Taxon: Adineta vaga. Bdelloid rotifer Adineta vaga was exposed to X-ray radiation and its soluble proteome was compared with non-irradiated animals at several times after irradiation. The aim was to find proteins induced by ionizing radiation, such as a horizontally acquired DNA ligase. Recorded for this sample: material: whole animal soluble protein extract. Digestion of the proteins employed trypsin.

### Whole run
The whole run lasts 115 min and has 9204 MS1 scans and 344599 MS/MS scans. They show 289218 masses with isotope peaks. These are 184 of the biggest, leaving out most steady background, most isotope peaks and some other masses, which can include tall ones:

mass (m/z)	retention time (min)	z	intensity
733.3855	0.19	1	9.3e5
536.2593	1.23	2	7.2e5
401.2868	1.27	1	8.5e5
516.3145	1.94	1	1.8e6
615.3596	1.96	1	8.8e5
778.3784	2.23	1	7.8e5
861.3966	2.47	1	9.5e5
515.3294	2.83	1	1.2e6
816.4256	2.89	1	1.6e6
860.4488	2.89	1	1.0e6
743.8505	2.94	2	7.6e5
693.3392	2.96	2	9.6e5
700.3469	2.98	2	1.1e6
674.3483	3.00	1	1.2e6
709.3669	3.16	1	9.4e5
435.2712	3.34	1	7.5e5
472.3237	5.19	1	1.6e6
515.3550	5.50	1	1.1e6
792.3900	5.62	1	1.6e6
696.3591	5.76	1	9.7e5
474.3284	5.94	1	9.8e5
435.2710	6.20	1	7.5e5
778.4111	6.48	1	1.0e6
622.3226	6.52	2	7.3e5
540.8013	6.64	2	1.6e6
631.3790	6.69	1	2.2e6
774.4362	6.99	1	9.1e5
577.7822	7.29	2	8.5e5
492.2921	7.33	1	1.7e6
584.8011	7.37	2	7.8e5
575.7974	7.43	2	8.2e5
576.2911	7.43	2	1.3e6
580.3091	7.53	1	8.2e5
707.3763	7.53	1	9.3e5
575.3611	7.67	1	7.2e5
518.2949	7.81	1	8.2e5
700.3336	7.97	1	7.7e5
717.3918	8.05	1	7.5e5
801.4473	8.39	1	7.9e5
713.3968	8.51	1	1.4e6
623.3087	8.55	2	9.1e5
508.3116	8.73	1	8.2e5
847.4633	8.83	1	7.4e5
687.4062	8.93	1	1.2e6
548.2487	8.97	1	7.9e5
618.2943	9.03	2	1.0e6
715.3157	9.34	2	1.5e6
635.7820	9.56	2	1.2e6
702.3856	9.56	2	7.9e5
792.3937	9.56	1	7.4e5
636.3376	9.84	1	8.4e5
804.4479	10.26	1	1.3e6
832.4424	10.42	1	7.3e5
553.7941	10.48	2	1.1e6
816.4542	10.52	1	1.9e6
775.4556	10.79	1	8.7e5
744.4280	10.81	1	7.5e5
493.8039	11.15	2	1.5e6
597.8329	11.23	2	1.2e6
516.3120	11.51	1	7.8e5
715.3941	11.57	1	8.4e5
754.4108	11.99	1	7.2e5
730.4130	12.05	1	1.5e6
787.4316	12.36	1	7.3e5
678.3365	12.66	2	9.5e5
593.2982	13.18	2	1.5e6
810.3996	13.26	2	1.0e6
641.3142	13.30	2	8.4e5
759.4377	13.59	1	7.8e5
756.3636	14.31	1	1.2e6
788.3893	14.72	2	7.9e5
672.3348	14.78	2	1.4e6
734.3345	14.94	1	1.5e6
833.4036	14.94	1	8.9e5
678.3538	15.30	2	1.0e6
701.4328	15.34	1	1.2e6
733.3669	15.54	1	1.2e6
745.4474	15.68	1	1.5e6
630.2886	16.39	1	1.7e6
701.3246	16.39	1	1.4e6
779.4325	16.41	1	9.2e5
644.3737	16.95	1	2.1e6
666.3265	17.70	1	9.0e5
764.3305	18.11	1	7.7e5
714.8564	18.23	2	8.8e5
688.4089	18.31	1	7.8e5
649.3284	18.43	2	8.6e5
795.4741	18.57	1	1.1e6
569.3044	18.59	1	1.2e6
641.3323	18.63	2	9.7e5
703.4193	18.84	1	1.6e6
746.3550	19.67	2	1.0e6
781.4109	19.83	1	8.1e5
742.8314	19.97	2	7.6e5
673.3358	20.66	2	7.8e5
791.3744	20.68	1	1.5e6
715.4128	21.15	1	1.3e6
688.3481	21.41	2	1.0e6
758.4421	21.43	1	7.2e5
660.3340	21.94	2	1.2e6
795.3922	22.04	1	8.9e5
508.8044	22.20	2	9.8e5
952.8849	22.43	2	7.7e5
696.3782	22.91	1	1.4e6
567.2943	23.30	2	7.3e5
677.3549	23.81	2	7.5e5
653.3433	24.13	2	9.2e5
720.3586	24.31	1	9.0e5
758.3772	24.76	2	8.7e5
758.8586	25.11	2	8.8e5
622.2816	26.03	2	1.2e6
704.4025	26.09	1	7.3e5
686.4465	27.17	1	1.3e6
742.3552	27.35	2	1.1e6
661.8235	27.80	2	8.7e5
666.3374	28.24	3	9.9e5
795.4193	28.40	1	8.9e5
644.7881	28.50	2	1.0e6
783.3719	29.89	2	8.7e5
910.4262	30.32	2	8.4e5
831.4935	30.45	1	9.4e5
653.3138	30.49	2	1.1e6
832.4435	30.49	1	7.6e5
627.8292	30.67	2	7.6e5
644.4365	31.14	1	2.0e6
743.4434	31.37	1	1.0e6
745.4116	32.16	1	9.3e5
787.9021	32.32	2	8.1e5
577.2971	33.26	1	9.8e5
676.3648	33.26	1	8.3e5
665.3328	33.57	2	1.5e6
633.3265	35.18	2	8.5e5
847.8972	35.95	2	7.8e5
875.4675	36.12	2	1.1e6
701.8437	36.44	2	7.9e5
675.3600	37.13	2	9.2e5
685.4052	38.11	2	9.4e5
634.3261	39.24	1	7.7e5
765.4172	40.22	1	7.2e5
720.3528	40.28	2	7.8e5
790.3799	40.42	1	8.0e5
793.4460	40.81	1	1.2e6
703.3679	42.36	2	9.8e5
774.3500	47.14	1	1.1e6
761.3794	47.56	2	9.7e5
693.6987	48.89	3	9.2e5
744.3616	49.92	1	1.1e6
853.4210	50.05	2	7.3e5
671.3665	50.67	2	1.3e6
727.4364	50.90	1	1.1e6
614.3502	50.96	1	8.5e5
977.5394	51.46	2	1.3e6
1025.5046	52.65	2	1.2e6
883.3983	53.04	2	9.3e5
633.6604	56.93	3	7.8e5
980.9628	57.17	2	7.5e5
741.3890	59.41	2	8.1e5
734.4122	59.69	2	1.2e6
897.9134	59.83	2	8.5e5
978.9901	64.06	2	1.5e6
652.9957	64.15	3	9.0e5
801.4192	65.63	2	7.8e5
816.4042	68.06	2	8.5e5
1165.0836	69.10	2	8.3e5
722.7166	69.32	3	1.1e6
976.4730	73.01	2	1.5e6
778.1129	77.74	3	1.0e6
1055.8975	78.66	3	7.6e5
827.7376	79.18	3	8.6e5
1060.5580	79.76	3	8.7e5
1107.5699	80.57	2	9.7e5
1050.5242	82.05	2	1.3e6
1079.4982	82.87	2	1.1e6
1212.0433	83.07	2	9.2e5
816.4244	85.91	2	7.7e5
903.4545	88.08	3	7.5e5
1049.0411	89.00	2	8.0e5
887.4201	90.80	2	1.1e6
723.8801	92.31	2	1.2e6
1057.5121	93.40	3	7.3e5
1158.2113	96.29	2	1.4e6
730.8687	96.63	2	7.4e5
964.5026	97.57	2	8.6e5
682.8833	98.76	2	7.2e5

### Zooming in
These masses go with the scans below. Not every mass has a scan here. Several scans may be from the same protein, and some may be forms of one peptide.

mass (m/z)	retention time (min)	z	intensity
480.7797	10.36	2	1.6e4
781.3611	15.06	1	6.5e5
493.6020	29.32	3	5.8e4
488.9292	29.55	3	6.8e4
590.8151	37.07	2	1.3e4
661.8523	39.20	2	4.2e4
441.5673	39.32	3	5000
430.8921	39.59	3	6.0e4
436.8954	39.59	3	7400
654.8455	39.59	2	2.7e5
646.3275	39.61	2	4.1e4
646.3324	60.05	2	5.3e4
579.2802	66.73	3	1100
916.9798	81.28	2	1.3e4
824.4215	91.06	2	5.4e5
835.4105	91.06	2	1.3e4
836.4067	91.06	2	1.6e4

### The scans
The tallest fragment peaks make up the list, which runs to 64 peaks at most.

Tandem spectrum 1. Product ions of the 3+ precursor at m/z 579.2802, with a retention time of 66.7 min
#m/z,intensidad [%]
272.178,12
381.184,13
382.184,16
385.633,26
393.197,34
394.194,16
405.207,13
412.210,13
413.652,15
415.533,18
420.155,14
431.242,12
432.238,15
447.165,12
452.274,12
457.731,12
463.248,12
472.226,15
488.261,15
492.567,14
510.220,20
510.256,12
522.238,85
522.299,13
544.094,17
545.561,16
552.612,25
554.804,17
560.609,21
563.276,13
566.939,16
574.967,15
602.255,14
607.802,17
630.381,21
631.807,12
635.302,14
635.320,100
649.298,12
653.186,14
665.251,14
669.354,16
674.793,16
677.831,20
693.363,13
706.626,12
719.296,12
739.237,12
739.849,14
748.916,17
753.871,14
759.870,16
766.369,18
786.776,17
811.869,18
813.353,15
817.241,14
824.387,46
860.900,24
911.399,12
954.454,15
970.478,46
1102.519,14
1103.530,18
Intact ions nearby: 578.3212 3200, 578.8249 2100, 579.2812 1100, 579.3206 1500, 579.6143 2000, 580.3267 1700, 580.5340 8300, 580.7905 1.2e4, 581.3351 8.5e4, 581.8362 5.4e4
Proposed peptide: FPHPVTFSGMLEMSR 0.90
From: DNA polymerase subunit gamma-1 (XAT740_LOCUS33084, A0A815JLA3, Adineta ricciae)
Assignments: y3 at 393.197, y4 at 522.238, y5 at 635.320, y6 at 766.369, y12(2+) at 677.831, b3 at 382.184, b9 at 970.478, b11(2+) at 607.802, int. PHPV at 431.242

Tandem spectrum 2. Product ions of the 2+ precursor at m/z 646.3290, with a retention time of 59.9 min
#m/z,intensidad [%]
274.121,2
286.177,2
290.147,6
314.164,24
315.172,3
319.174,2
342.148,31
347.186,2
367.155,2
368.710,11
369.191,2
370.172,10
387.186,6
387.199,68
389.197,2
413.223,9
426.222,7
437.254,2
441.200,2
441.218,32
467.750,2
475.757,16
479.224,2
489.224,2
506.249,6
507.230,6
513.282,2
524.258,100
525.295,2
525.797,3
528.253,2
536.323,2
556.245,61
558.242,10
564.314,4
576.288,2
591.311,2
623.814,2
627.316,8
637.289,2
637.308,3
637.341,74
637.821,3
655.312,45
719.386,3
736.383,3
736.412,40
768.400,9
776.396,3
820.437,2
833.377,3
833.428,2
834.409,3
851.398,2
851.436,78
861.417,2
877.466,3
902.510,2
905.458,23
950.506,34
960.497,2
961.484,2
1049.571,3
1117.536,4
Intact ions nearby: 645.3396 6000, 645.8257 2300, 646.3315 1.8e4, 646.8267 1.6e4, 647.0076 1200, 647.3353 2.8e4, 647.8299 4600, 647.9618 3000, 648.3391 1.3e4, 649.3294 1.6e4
Proposed peptide: [Gln->pyro-Glu]-QMVVDVIHPDR 0.99
From: 40S ribosomal protein S24 (XAT740_LOCUS24817, A0A814Y1A4, Adineta ricciae)
Assignments: y2 at 290.147, y3 at 387.199, y4 at 524.258, y5 at 637.341, y5(2+) at 319.174, y6 at 736.412, y6(2+) at 368.710, y7 at 851.436, y7(2+) at 426.222, y8 at 950.506, y8(2+) at 475.757, y9 at 1049.571, y9(2+) at 525.295, b3 at 342.148, b4 at 441.218, b5 at 556.245, b6 at 655.312, b7 at 768.400, b8 at 905.458, b10 at 1117.536, y3-18 at 369.191, y3-17 at 370.172, y4-18 at 506.249, y4-17 at 507.230, y6-17 at 719.386, y7-18 at 833.428, y7-17 at 834.409, b6-18 at 637.308, a4 at 413.223, a5 at 528.253, a6 at 627.316, a8 at 877.466, precursor-17(2+) at 637.821

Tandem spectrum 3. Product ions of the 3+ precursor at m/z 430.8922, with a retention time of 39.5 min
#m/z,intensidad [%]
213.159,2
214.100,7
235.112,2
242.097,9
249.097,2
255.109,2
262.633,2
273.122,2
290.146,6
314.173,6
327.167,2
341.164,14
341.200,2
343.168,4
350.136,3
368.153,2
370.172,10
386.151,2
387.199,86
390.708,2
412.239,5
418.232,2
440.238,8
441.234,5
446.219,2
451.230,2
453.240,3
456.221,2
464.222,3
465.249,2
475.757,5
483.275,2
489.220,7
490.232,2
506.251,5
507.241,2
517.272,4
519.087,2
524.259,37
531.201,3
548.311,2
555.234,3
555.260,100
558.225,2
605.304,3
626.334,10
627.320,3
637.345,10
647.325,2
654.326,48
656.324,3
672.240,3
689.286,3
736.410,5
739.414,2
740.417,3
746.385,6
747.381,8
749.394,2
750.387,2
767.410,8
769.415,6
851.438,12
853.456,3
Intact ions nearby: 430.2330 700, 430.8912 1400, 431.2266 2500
Proposed peptide: none found

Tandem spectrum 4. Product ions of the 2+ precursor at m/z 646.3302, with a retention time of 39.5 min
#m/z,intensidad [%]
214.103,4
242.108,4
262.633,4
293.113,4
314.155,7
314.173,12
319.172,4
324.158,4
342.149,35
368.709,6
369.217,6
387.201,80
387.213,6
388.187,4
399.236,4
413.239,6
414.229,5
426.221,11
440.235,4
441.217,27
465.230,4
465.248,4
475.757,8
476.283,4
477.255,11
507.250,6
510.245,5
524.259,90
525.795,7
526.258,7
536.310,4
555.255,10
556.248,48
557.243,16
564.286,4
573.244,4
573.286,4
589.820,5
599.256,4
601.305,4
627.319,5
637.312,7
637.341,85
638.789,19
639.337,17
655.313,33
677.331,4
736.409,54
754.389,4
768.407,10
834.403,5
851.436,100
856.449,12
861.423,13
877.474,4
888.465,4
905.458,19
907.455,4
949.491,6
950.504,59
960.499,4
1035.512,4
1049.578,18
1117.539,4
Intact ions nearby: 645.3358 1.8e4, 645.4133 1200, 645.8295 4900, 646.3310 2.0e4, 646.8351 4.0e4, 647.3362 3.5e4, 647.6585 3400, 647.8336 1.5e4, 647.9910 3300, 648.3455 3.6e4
The same precursor as scan 2, but 20 min earlier. Recurring here: that scan's y5(2+), y6, y6(2+), y7, y7(2+), y8, y8(2+) and y9.
Proposed peptide: [Gln->pyro-Glu]-QMVVDVIHPDR 0.99
From: 40S ribosomal protein S24 (XAT740_LOCUS24817, A0A814Y1A4, Adineta ricciae)
Assignments: y3 at 387.201, y4 at 524.259, y5 at 637.341, y5(2+) at 319.172, y6 at 736.409, y6(2+) at 368.709, y7 at 851.436, y7(2+) at 426.221, y8 at 950.504, y8(2+) at 475.757, y9 at 1049.578, b3 at 342.149, b4 at 441.217, b5 at 556.248, b6 at 655.313, b7 at 768.407, b8 at 905.458, b10 at 1117.539, y7-17 at 834.403, a3 at 314.155, a6 at 627.319, int. VVD at 314.173, int. VVDV at 413.239, int. DVIH at 465.248

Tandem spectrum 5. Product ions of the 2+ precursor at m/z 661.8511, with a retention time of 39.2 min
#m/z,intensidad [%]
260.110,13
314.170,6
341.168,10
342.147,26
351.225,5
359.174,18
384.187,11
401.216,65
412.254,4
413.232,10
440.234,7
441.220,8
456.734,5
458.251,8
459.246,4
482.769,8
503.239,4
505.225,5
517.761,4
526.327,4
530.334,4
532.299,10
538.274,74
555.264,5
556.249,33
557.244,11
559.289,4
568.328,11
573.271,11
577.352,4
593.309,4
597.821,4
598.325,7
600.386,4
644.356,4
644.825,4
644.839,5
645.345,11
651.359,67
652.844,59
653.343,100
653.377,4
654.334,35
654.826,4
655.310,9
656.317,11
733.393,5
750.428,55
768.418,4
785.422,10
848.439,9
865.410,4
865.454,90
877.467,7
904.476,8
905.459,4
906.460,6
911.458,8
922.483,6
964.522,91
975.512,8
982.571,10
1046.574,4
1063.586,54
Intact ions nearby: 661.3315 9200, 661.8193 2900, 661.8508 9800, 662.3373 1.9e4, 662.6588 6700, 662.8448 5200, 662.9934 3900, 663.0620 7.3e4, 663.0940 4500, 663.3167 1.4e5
Proposed peptide: unknown

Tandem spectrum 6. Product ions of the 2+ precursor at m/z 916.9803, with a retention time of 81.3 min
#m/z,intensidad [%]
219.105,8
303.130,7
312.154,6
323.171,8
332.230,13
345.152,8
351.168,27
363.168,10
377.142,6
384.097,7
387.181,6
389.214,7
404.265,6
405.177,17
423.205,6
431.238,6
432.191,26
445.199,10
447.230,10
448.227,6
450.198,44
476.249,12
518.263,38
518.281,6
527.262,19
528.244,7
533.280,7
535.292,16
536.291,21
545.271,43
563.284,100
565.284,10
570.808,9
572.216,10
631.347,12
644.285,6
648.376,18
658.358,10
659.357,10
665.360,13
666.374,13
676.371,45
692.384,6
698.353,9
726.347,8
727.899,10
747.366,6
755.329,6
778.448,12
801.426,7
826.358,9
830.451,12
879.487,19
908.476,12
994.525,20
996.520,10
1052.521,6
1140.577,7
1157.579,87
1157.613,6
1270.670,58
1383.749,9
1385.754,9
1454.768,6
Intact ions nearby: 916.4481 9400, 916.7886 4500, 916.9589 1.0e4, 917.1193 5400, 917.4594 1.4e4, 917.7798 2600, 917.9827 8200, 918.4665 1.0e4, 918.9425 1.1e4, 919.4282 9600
Proposed peptide: SSGFALIYDTLDFAK[Carbamidomethyl]K 0.70; else anything else 0.30
From: 40S ribosomal protein S24 (XAT740_LOCUS24817, A0A814Y1A4, Adineta ricciae), if the peptide is right
Assignments: y2 at 332.230, y5 at 665.360, y6 at 778.448, y7 at 879.487, y8 at 994.525, y9 at 1157.579, y10 at 1270.670, y11 at 1383.749, y11(2+) at 692.384, y12 at 1454.768, y12(2+) at 727.899, y13(2+) at 801.426, b5 at 450.198, b6 at 563.284, b7 at 676.371, y9-17 at 1140.577, b5-18 at 432.191, b6-18 at 545.271, b7-18 at 658.358, a6 at 535.292, a7 at 648.376, precursor-17(2+) at 908.476, int. SGFA at 363.168

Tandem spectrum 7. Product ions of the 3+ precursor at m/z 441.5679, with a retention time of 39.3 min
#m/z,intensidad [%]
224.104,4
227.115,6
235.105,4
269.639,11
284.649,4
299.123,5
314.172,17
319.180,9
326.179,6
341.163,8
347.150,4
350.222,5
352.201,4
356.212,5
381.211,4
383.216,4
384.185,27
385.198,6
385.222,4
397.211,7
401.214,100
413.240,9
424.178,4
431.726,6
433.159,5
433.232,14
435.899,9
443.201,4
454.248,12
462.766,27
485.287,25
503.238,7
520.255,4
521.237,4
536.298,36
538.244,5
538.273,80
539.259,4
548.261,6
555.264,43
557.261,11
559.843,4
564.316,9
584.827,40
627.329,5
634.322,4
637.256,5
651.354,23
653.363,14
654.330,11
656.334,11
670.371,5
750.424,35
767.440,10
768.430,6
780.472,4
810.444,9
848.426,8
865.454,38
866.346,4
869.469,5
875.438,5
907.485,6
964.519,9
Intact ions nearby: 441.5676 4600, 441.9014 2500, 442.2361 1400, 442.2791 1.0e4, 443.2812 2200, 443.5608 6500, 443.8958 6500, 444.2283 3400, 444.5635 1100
Proposed peptide: no reliable match

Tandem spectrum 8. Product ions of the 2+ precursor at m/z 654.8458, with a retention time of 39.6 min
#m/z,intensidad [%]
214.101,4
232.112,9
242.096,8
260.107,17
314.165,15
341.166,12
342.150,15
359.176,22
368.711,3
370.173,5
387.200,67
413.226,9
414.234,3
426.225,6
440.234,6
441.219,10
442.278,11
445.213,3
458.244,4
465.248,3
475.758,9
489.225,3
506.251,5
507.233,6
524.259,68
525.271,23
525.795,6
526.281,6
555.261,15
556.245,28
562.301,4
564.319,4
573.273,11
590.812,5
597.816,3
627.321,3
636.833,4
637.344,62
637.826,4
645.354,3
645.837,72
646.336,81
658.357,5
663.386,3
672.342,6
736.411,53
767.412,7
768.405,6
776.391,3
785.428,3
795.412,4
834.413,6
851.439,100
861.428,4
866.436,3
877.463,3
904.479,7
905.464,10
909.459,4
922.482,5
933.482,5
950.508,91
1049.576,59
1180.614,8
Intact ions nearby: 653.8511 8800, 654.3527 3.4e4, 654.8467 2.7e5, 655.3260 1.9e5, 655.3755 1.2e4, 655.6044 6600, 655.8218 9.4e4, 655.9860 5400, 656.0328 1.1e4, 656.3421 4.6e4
Compared with scan 4, the neutral mass is about 17.03 Da heavier. The peaks in common include that scan's y5, y6, y6(2+), y7, y7(2+), y8, y8(2+) and y9. Shifted by that mass: that scan's b3 to 359.176, b4 to 458.244, b5 to 573.273, b6 to 672.342, b7 to 785.428.
Proposed peptide: QMVVDVIHPDR 0.99
From: 40S ribosomal protein S24 (XAT740_LOCUS24817, A0A814Y1A4, Adineta ricciae)
Assignments: y3 at 387.200, y4 at 524.259, y5 at 637.344, y6 at 736.411, y6(2+) at 368.711, y7 at 851.439, y7(2+) at 426.225, y8 at 950.508, y8(2+) at 475.758, y9 at 1049.576, y10 at 1180.614, y10(2+) at 590.812, b2 at 260.107, b3 at 359.176, b4 at 458.244, b5 at 573.273, b6 at 672.342, b7 at 785.428, b8 at 922.482, y3-17 at 370.173, y4-18 at 506.251, y4-17 at 507.233, y7-17 at 834.413, y8-17 at 933.482, b2-18 at 242.096, b3-18 at 341.166, b3-17 at 342.150, b4-18 at 440.234, b4-17 at 441.219, b5-18 at 555.261, b5-17 at 556.245, b7-18 at 767.412, b7-17 at 768.405, b8-18 at 904.479, b8-17 at 905.464, a2 at 232.112, precursor-18(2+) at 645.837, int. MVVD at 445.213, int. DVIH at 465.248, precursor-18(2+) 13C at 646.336

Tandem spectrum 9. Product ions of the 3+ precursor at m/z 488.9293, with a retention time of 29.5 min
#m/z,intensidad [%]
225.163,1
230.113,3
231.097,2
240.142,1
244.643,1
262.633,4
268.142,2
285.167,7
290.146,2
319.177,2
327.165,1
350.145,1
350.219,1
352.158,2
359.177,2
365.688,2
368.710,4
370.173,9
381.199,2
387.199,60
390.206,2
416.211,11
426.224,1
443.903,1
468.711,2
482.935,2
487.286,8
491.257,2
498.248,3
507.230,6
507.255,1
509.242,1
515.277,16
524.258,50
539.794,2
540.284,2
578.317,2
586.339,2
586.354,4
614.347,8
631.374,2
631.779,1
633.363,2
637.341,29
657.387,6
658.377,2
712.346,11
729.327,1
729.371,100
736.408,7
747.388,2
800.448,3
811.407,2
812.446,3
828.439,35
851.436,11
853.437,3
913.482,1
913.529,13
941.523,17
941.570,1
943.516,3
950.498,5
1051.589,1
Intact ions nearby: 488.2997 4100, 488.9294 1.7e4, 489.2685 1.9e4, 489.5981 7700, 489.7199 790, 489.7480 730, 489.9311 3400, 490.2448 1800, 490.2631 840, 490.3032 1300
Relative to scan 8, the neutral mass is about 156.09 Da heavier. Shared peaks include scan 8's y3, y4, y5, y6, y6(2+), y7, y7(2+) and y8. Shifted by that mass: scan 8's b3 to 515.277 (b4 here), b4 to 614.347 (b5 here), b5 to 729.371 (b6 here), b6 to 828.439 (b7 here), b7 to 941.523 (b8 here).
Proposed peptide: RQMVVDVIHPDR 0.99
From: 40S ribosomal protein S24 (XAT740_LOCUS24817, A0A814Y1A4, Adineta ricciae)
Assignments: y2 at 290.146, y3 at 387.199, y4 at 524.258, y4(2+) at 262.633, y5 at 637.341, y5(2+) at 319.177, y6 at 736.408, y6(2+) at 368.710, y7 at 851.436, y7(2+) at 426.224, y8 at 950.498, b2 at 285.167, b3 at 416.211, b4 at 515.277, b5 at 614.347, b6 at 729.371, b7 at 828.439, b8 at 941.523, b9(2+) at 539.794, y3-17 at 370.173, y4-17 at 507.230, b2-17 at 268.142, b4-17 at 498.248, b6-17 at 712.346, b7-17 at 811.407, a5 at 586.354, a7 at 800.448, a8 at 913.529, int. HPD at 350.145, int. VIH at 350.219, int. QMV at 359.177

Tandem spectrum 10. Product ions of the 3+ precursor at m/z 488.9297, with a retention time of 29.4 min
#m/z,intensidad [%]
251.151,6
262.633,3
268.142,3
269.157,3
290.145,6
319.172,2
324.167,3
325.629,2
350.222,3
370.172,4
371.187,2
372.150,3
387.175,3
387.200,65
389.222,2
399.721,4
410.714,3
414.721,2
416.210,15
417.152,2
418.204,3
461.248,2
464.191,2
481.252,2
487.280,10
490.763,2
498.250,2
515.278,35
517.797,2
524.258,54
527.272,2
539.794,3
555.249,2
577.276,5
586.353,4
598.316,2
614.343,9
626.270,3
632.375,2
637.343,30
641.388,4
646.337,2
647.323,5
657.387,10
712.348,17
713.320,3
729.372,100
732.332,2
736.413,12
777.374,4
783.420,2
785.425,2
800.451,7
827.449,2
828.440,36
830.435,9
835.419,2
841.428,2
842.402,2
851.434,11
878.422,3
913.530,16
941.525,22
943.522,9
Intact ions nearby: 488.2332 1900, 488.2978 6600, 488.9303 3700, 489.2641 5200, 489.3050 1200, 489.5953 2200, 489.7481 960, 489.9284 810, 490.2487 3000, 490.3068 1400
The same precursor as scan 9 and at about the same time. Shared peaks include scan 9's y2, y3, y4, y4(2+), y5, y5(2+), y6 and y7.
Proposed peptide: RQMVVDVIHPDR 0.99
From: 40S ribosomal protein S24 (XAT740_LOCUS24817, A0A814Y1A4, Adineta ricciae)
Assignments: y2 at 290.145, y3 at 387.200, y4 at 524.258, y4(2+) at 262.633, y5 at 637.343, y5(2+) at 319.172, y6 at 736.413, y7 at 851.434, b3 at 416.210, b4 at 515.278, b5 at 614.343, b6 at 729.372, b7 at 828.440, b7(2+) at 414.721, b8 at 941.525, b9(2+) at 539.794, y3-17 at 370.172, y11-17(2+) at 646.337, b2-17 at 268.142, b4-17 at 498.250, b6-17 at 712.348, a4 at 487.280, a5 at 586.353, a7 at 800.451, a8 at 913.530, int. IH at 251.151, int. VIH at 350.222

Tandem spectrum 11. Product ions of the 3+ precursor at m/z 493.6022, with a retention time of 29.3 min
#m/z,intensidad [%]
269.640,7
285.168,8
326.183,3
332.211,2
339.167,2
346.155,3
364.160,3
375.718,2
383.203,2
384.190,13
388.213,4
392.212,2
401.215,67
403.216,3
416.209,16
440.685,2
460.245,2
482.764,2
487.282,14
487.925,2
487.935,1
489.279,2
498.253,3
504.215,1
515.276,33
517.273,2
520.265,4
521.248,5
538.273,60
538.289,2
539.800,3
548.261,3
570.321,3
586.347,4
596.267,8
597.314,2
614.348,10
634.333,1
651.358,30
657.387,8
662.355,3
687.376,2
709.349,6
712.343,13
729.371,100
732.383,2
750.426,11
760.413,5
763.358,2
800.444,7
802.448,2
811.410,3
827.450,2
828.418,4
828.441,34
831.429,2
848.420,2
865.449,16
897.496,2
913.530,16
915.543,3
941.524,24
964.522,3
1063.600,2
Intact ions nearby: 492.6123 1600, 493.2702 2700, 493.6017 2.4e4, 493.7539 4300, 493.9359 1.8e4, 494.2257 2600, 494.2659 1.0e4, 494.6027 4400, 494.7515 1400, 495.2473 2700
Proposed peptide: unidentified

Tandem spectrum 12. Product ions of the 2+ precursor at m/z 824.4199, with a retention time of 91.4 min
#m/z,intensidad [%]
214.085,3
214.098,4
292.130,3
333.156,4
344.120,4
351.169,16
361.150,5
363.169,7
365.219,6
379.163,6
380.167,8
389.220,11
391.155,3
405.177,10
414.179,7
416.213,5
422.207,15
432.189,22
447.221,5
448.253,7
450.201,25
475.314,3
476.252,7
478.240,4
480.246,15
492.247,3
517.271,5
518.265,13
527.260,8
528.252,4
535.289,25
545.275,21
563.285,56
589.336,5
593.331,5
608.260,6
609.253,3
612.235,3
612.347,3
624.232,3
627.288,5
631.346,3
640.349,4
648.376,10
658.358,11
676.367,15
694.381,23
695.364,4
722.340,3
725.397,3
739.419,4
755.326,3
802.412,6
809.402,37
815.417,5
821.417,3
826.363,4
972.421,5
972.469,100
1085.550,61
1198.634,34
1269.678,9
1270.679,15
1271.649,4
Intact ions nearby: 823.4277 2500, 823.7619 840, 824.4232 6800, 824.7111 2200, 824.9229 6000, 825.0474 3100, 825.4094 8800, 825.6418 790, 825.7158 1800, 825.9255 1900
Proposed peptide: SSGFALIYDTLDFAK 0.99
From: 40S ribosomal protein S24 (XAT740_LOCUS24817, A0A814Y1A4, Adineta ricciae)
Assignments: y3 at 365.219, y4 at 480.246, y5 at 593.331, y6 at 694.381, y7 at 809.402, y8 at 972.469, y9 at 1085.550, y10 at 1198.634, y11 at 1269.678, b4 at 379.163, b5 at 450.201, b6 at 563.285, b7 at 676.367, b3-18 at 214.085, b4-18 at 361.150, b5-18 at 432.189, b6-18 at 545.275, b7-18 at 658.358, b8-18 at 821.417, a4 at 351.169, a5 at 422.207, a6 at 535.289, a7 at 648.376, precursor-18(2+) at 815.417, int. SGF at 292.130, int. SGFA at 363.169, int. GFAL at 389.220

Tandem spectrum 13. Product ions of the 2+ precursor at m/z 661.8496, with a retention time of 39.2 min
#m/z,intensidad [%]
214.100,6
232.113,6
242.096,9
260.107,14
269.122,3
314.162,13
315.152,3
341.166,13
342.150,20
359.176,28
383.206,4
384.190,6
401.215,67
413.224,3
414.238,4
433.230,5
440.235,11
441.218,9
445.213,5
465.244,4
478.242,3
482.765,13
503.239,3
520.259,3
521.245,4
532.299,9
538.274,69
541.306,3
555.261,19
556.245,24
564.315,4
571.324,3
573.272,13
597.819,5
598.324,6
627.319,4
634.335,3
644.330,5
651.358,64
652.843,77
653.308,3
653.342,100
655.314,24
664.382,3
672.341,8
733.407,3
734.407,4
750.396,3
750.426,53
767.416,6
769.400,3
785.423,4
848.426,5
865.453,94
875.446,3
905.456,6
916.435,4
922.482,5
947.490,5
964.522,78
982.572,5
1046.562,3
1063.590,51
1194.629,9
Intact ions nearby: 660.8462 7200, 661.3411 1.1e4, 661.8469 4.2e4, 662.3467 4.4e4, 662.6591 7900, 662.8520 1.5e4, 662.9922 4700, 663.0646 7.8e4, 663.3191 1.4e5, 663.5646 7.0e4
Proposed peptide: no peptide assigned

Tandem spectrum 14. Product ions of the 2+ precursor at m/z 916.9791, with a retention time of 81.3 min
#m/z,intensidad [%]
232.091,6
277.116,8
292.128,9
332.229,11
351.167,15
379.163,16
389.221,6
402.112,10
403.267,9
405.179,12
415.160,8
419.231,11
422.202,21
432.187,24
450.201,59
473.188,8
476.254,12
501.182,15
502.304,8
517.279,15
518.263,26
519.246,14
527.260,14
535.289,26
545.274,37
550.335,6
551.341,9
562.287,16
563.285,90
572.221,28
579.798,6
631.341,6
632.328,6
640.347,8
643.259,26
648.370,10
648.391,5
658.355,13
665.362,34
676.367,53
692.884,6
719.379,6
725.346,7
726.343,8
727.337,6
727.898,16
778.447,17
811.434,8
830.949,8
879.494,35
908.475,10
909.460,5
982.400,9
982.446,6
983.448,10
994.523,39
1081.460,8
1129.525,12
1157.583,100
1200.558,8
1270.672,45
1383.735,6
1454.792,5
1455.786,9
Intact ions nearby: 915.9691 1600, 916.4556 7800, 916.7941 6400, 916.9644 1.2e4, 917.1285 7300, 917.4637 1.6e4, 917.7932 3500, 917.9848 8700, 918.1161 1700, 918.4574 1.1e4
Against scan 12, the neutral mass is about 185.12 Da heavier. Recurring here: scan 12's b4, b5, b6 and b7. Shifted by that mass: scan 12's y3 to 550.335 (y4 here), y4 to 665.362 (y5 here), y5 to 778.447 (y6 here), y6 to 879.494 (y7 here), y7 to 994.523 (y8 here).
Proposed peptide: SSGFALIYDTLDFAK[Carbamidomethyl]K 0.70; else anything else 0.30
From: 40S ribosomal protein S24 (XAT740_LOCUS24817, A0A814Y1A4, Adineta ricciae), if the peptide is right
Assignments: y2 at 332.229, y3 at 403.267, y4 at 550.335, y5 at 665.362, y6 at 778.447, y7 at 879.494, y8 at 994.523, y9 at 1157.583, y10 at 1270.672, y12 at 1454.792, y12(2+) at 727.898, b3 at 232.091, b4 at 379.163, b5 at 450.201, b6 at 563.285, b7 at 676.367, y12-17(2+) at 719.379, b5-18 at 432.187, b6-18 at 545.274, b7-18 at 658.355, a4 at 351.167, a5 at 422.202, a6 at 535.289, a7 at 648.370, int. SGF at 292.128, int. GFAL at 389.221, y12 13C at 1455.786

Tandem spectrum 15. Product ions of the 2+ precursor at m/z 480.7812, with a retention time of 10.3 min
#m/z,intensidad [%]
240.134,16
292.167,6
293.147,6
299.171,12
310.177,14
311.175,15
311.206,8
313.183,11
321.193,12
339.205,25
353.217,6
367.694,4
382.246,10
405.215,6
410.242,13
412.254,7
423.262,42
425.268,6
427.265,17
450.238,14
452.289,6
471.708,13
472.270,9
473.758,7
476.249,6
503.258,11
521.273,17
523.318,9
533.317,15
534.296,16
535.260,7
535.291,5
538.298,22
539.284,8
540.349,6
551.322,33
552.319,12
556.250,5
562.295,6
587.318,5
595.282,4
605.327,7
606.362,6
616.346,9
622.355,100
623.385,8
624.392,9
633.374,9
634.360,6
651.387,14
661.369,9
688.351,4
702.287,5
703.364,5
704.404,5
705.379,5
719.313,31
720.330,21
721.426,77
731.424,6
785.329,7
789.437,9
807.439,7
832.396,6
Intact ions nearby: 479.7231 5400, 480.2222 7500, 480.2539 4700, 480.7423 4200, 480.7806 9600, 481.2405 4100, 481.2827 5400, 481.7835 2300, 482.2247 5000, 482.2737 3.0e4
Proposed peptide: [Glu->pyro-Glu]-EKVAQLYK 0.90
From: 40S ribosomal protein S24 (XAT740_LOCUS24817, A0A814Y1A4, Adineta ricciae)
Assignments: y2 at 310.177, y3 at 423.262, y4 at 551.322, y5 at 622.355, y6 at 721.426, y7(2+) at 425.268, b2 at 240.134, b3 at 339.205, b4 at 410.242, b5 at 538.298, b6 at 651.387, y2-18 at 292.167, y2-17 at 293.147, y4-17 at 534.296, y5-17 at 605.327, y6-17 at 704.404, b3-18 at 321.193, b5-17 at 521.273, b6-18 at 633.374, b6-17 at 634.360, a3 at 311.206, a4 at 382.246, precursor-17(2+) at 472.270, int. VAQ at 299.171, int. QLY at 405.215, int. VAQL at 412.254, int. KVAQ at 427.265, int. AQLY at 476.249

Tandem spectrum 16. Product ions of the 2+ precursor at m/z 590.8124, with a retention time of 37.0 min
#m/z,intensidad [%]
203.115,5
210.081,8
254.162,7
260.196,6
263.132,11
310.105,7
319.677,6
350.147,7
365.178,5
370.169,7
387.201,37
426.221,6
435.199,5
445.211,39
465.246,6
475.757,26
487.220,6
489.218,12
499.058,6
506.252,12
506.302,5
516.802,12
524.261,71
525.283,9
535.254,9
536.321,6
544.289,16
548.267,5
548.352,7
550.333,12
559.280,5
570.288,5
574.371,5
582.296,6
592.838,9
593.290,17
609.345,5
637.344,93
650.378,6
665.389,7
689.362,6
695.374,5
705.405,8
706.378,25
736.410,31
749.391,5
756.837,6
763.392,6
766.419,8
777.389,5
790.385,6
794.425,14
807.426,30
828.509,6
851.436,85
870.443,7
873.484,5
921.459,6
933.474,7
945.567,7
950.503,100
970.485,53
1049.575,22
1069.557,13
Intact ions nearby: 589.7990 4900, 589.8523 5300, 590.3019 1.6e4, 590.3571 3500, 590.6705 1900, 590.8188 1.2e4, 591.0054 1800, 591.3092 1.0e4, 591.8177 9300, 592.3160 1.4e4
Compared with scan 8, this peptide measures about 128.07 Da lighter. Recurring here: that scan's y4, y5, y6, y7, y7(2+), y8, y8(2+) and y9. Moved by the same mass: that scan's b5 to 445.211 (b4 here), b6 to 544.289 (b5 here), b8 to 794.425 (b7 here).
Proposed peptide: MVVDVIHPDR 0.99
From: 40S ribosomal protein S24 (XAT740_LOCUS24817, A0A814Y1A4, Adineta ricciae)
Assignments: y3 at 387.201, y4 at 524.261, y5 at 637.344, y6 at 736.410, y7 at 851.436, y7(2+) at 426.221, y8 at 950.503, y8(2+) at 475.757, y9 at 1049.575, y9(2+) at 525.283, b4 at 445.211, b5 at 544.289, b7 at 794.425, y3-17 at 370.169, y4-18 at 506.252, y8-17 at 933.474, precursor-17(2+) at 582.296, int. HPD at 350.147, int. DVIH at 465.246

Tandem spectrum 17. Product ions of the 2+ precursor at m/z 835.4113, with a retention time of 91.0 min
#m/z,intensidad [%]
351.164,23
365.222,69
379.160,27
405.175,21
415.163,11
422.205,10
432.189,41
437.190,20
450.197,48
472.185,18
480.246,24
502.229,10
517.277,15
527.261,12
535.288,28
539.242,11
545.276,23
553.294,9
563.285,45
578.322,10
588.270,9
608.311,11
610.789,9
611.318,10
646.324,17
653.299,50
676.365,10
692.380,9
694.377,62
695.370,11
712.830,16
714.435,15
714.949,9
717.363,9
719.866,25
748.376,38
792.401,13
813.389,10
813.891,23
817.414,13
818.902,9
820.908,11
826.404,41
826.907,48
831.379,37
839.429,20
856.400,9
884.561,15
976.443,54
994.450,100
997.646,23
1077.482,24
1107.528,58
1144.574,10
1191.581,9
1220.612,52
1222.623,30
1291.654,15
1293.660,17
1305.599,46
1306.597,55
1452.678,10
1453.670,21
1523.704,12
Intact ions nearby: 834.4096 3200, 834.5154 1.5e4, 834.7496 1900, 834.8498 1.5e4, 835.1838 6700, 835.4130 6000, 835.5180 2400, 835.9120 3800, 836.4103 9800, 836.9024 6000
Against scan 12, the neutral mass is about 21.98 Da heavier. The peaks in common include scan 12's b4, b5, b6, b7, y3, y4 and y6. Moved by the same mass: that scan's y7 to 831.379, y8 to 994.450, y9 to 1107.528, y10 to 1220.612, y11 to 1291.654.
Proposed peptide: SSGFALIYDTLDFAK plus a sodium ion in place of a proton (+21.982 Da), site not determined 0.90
From: 40S ribosomal protein S24 (XAT740_LOCUS24817, A0A814Y1A4, Adineta ricciae)
Assignments: y3 at 365.222, y4 at 480.246, y6 at 694.377, y7 at 831.379, y8 at 994.450, y9 at 1107.528, y10 at 1220.612, y11 at 1291.654, y11(2+) at 646.324, y12(2+) at 719.866, y13(2+) at 748.376, b4 at 379.160, b5 at 450.197, b6 at 563.285, b7 at 676.365, b8 at 839.429, b9 at 976.443, b10 at 1077.482, b12 at 1305.599, b13 at 1452.678, b14 at 1523.704, y7-18 at 813.389, b5-18 at 432.189, b6-18 at 545.276, a4 at 351.164, a5 at 422.205, a6 at 535.288, precursor-18(2+) at 826.404, precursor-17(2+) at 826.907, b12 13C at 1306.597

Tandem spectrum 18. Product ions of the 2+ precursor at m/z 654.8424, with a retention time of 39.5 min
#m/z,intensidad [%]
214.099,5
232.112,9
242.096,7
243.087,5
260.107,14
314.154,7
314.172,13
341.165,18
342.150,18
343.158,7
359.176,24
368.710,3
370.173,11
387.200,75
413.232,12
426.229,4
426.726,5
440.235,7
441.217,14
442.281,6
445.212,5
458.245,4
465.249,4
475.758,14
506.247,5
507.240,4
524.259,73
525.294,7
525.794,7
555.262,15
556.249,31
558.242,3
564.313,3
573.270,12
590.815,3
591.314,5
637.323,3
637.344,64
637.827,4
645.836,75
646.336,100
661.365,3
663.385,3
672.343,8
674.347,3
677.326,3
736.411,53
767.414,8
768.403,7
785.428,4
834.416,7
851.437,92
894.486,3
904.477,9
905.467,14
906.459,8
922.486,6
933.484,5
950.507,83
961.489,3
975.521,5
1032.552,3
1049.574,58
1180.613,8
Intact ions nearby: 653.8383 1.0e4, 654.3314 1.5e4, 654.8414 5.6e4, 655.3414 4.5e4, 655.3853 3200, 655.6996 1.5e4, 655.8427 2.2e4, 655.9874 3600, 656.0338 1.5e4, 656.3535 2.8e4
Same precursor as scan 8 and at about the same time. Recurring here: that scan's y6(2+), y7, y7(2+), y8, y8(2+), y9, y10 and y10(2+).
Proposed peptide: QMVVDVIHPDR 0.99
From: 40S ribosomal protein S24 (XAT740_LOCUS24817, A0A814Y1A4, Adineta ricciae)
Assignments: y3 at 387.200, y4 at 524.259, y5 at 637.344, y6 at 736.411, y6(2+) at 368.710, y7 at 851.437, y7(2+) at 426.229, y8 at 950.507, y8(2+) at 475.758, y9 at 1049.574, y9(2+) at 525.294, y10 at 1180.613, y10(2+) at 590.815, b2 at 260.107, b3 at 359.176, b4 at 458.245, b5 at 573.270, b6 at 672.343, b7 at 785.428, b8 at 922.486, y3-17 at 370.173, y4-18 at 506.247, y4-17 at 507.240, y7-17 at 834.416, y8-17 at 933.484, y9-17 at 1032.552, b2-18 at 242.096, b3-18 at 341.165, b3-17 at 342.150, b4-18 at 440.235, b4-17 at 441.217, b5-18 at 555.262, b5-17 at 556.249, b7-18 at 767.414, b7-17 at 768.403, b8-18 at 904.477, b8-17 at 905.467, a2 at 232.112, a8 at 894.486, precursor-18(2+) at 645.836, precursor-17(2+) at 646.336, int. VVD at 314.172, int. MVVD at 445.212, int. DVIH at 465.249, y9(2+) 13C at 525.794

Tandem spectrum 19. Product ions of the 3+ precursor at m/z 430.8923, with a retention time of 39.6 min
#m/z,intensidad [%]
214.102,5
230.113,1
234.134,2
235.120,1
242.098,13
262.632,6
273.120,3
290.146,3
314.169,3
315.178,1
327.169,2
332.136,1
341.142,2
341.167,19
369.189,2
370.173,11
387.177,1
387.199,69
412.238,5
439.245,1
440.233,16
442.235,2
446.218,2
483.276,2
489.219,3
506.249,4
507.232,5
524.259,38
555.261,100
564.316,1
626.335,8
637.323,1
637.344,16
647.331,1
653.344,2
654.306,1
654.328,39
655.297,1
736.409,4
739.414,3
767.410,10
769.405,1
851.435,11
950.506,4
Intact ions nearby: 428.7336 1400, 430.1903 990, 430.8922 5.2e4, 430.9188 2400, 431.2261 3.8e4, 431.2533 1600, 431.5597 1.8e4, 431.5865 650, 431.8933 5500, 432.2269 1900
Proposed peptide: no reliable match

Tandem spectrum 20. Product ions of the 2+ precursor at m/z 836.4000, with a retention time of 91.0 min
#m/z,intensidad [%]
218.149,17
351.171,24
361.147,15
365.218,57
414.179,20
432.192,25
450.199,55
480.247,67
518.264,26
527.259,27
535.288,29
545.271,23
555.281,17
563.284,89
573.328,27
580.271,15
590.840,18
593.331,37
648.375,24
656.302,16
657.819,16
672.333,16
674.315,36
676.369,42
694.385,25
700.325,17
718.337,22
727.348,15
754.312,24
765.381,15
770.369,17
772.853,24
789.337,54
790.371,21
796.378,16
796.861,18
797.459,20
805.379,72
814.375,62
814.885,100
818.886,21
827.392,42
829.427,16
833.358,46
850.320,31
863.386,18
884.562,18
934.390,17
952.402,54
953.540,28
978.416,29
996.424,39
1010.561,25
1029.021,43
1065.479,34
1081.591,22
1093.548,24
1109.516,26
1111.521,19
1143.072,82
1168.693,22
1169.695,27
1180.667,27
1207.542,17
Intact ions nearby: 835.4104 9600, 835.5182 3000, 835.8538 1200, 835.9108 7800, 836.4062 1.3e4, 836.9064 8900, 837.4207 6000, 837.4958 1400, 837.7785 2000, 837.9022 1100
Relative to scan 12, this peptide measures about 23.96 Da heavier. Shared peaks include that scan's b5, b6, b7, y3, y4, y5 and y6. Moved by the same mass: that scan's y7 to 833.358, y8 to 996.424, y9 to 1109.516.
Proposed peptide: SSGFALIYDTLDFAK, carrying an aluminium ion in place of three protons (+23.958 Da) at an undetermined site 0.90
From: 40S ribosomal protein S24 (XAT740_LOCUS24817, A0A814Y1A4, Adineta ricciae)
Assignments: y2 at 218.149, y3 at 365.218, y4 at 480.247, y5 at 593.331, y6 at 694.385, y7 at 833.358, y8 at 996.424, y9 at 1109.516, b5 at 450.199, b6 at 563.284, b7 at 676.369, b9 at 978.416, b4-18 at 361.147, b5-18 at 432.192, b6-18 at 545.271, a6 at 535.288, a7 at 648.375, precursor-18(2+) at 827.392

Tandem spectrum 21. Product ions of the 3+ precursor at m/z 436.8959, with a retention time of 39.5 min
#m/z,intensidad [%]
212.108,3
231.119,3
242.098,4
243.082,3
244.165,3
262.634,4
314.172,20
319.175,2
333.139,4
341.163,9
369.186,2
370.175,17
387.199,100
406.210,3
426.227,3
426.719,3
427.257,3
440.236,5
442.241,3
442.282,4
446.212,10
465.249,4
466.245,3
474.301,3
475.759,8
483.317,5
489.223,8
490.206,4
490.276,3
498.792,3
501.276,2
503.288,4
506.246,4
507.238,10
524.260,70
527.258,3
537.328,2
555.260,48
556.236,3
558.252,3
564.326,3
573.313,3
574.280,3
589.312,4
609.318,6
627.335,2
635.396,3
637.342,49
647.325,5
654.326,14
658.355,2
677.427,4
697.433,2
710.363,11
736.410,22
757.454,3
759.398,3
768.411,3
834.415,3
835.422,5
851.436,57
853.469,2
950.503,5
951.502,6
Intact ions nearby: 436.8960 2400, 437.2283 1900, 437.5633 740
The same neutral mass as scan 18, at another charge and at about the same time. The peaks in common include that scan's y3, y4, y5, y6, y7, y7(2+), y8 and y8(2+).
Proposed peptide: QMVVDVIHPDR 0.99
From: 40S ribosomal protein S24 (XAT740_LOCUS24817, A0A814Y1A4, Adineta ricciae)
Assignments: y3 at 387.199, y4 at 524.260, y4(2+) at 262.634, y5 at 637.342, y5(2+) at 319.175, y6 at 736.410, y7 at 851.436, y7(2+) at 426.227, y8 at 950.503, y8(2+) at 475.759, y3-18 at 369.186, y3-17 at 370.175, y4-18 at 506.246, y4-17 at 507.238, y7-17 at 834.415, b2-18 at 242.098, b2-17 at 243.082, b3-18 at 341.163, b4-18 at 440.236, b5-18 at 555.260, b5-17 at 556.236, b6-18 at 654.326, b7-17 at 768.411, int. VVD at 314.172, int. VDVI at 427.257, int. DVIH at 465.249, y8 13C at 951.502

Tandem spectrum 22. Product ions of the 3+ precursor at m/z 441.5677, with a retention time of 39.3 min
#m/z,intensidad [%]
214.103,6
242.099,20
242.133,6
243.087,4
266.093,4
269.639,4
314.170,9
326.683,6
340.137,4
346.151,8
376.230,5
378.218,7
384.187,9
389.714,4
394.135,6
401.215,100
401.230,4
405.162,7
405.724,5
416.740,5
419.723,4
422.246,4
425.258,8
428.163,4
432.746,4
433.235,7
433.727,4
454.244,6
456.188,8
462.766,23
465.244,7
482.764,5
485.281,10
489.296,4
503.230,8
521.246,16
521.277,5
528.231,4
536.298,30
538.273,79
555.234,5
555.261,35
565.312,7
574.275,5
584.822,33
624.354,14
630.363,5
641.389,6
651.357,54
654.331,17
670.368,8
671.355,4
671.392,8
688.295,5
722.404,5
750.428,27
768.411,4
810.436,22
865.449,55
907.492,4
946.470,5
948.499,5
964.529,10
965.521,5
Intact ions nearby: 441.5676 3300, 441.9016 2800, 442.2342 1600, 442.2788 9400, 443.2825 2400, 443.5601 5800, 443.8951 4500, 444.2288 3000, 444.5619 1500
Proposed peptide: none found

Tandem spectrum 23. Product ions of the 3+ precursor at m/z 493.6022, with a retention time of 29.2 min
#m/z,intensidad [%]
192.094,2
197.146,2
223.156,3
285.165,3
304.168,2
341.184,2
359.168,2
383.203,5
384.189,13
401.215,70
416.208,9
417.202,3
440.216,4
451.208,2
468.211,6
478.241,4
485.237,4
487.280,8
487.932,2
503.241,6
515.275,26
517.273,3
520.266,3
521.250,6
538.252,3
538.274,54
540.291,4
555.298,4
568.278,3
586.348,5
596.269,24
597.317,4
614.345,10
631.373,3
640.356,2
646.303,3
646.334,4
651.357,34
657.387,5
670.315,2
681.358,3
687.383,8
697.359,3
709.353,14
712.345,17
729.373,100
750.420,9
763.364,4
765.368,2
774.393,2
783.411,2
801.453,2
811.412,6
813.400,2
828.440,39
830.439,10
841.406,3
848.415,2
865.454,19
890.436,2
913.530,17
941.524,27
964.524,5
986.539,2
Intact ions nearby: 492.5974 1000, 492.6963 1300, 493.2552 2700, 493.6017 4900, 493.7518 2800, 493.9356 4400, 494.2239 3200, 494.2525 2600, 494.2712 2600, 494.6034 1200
Proposed peptide: no peptide assigned

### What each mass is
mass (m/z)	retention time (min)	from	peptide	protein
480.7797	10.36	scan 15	[Glu->pyro-Glu]-EKVAQLYK	40S ribosomal protein S24 (A0A814Y1A4)
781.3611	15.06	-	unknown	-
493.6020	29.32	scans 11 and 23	unknown	-
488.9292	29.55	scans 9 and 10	RQMVVDVIHPDR	40S ribosomal protein S24 (A0A814Y1A4)
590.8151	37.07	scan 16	MVVDVIHPDR	40S ribosomal protein S24 (A0A814Y1A4)
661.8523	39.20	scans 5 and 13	unknown	-
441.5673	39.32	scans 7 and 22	unknown	-
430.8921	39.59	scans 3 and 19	unknown	-
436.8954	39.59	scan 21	QMVVDVIHPDR	40S ribosomal protein S24 (A0A814Y1A4)
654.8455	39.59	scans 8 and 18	QMVVDVIHPDR	40S ribosomal protein S24 (A0A814Y1A4)
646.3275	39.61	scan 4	[Gln->pyro-Glu]-QMVVDVIHPDR	40S ribosomal protein S24 (A0A814Y1A4)
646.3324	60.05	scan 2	[Gln->pyro-Glu]-QMVVDVIHPDR	40S ribosomal protein S24 (A0A814Y1A4)
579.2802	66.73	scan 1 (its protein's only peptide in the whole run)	FPHPVTFSGMLEMSR	DNA polymerase subunit gamma-1 (A0A815JLA3) (rests on one peptide)
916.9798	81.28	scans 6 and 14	SSGFALIYDTLDFAK[Carbamidomethyl]K (uncertain)	40S ribosomal protein S24 (A0A814Y1A4), if the peptide is right
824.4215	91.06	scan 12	SSGFALIYDTLDFAK	40S ribosomal protein S24 (A0A814Y1A4)
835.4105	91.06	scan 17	SSGFALIYDTLDFAK plus a sodium ion in place of a proton (+21.982 Da), site not determined	40S ribosomal protein S24 (A0A814Y1A4)
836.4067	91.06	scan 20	SSGFALIYDTLDFAK plus an aluminium ion in place of three protons (+23.958 Da), site not determined	40S ribosomal protein S24 (A0A814Y1A4)

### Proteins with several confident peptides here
- Scans 2, 4, 8, 9, 10, 12, 15, 16, 17, 18, 20 and 21: 5 peptides of 40S ribosomal protein S24 (XAT740_LOCUS24817, A0A814Y1A4, Adineta ricciae). These scans cover residues 22-33, 43-50 and 70-84 of its 132 residues. Scans 6 and 14 may belong here too.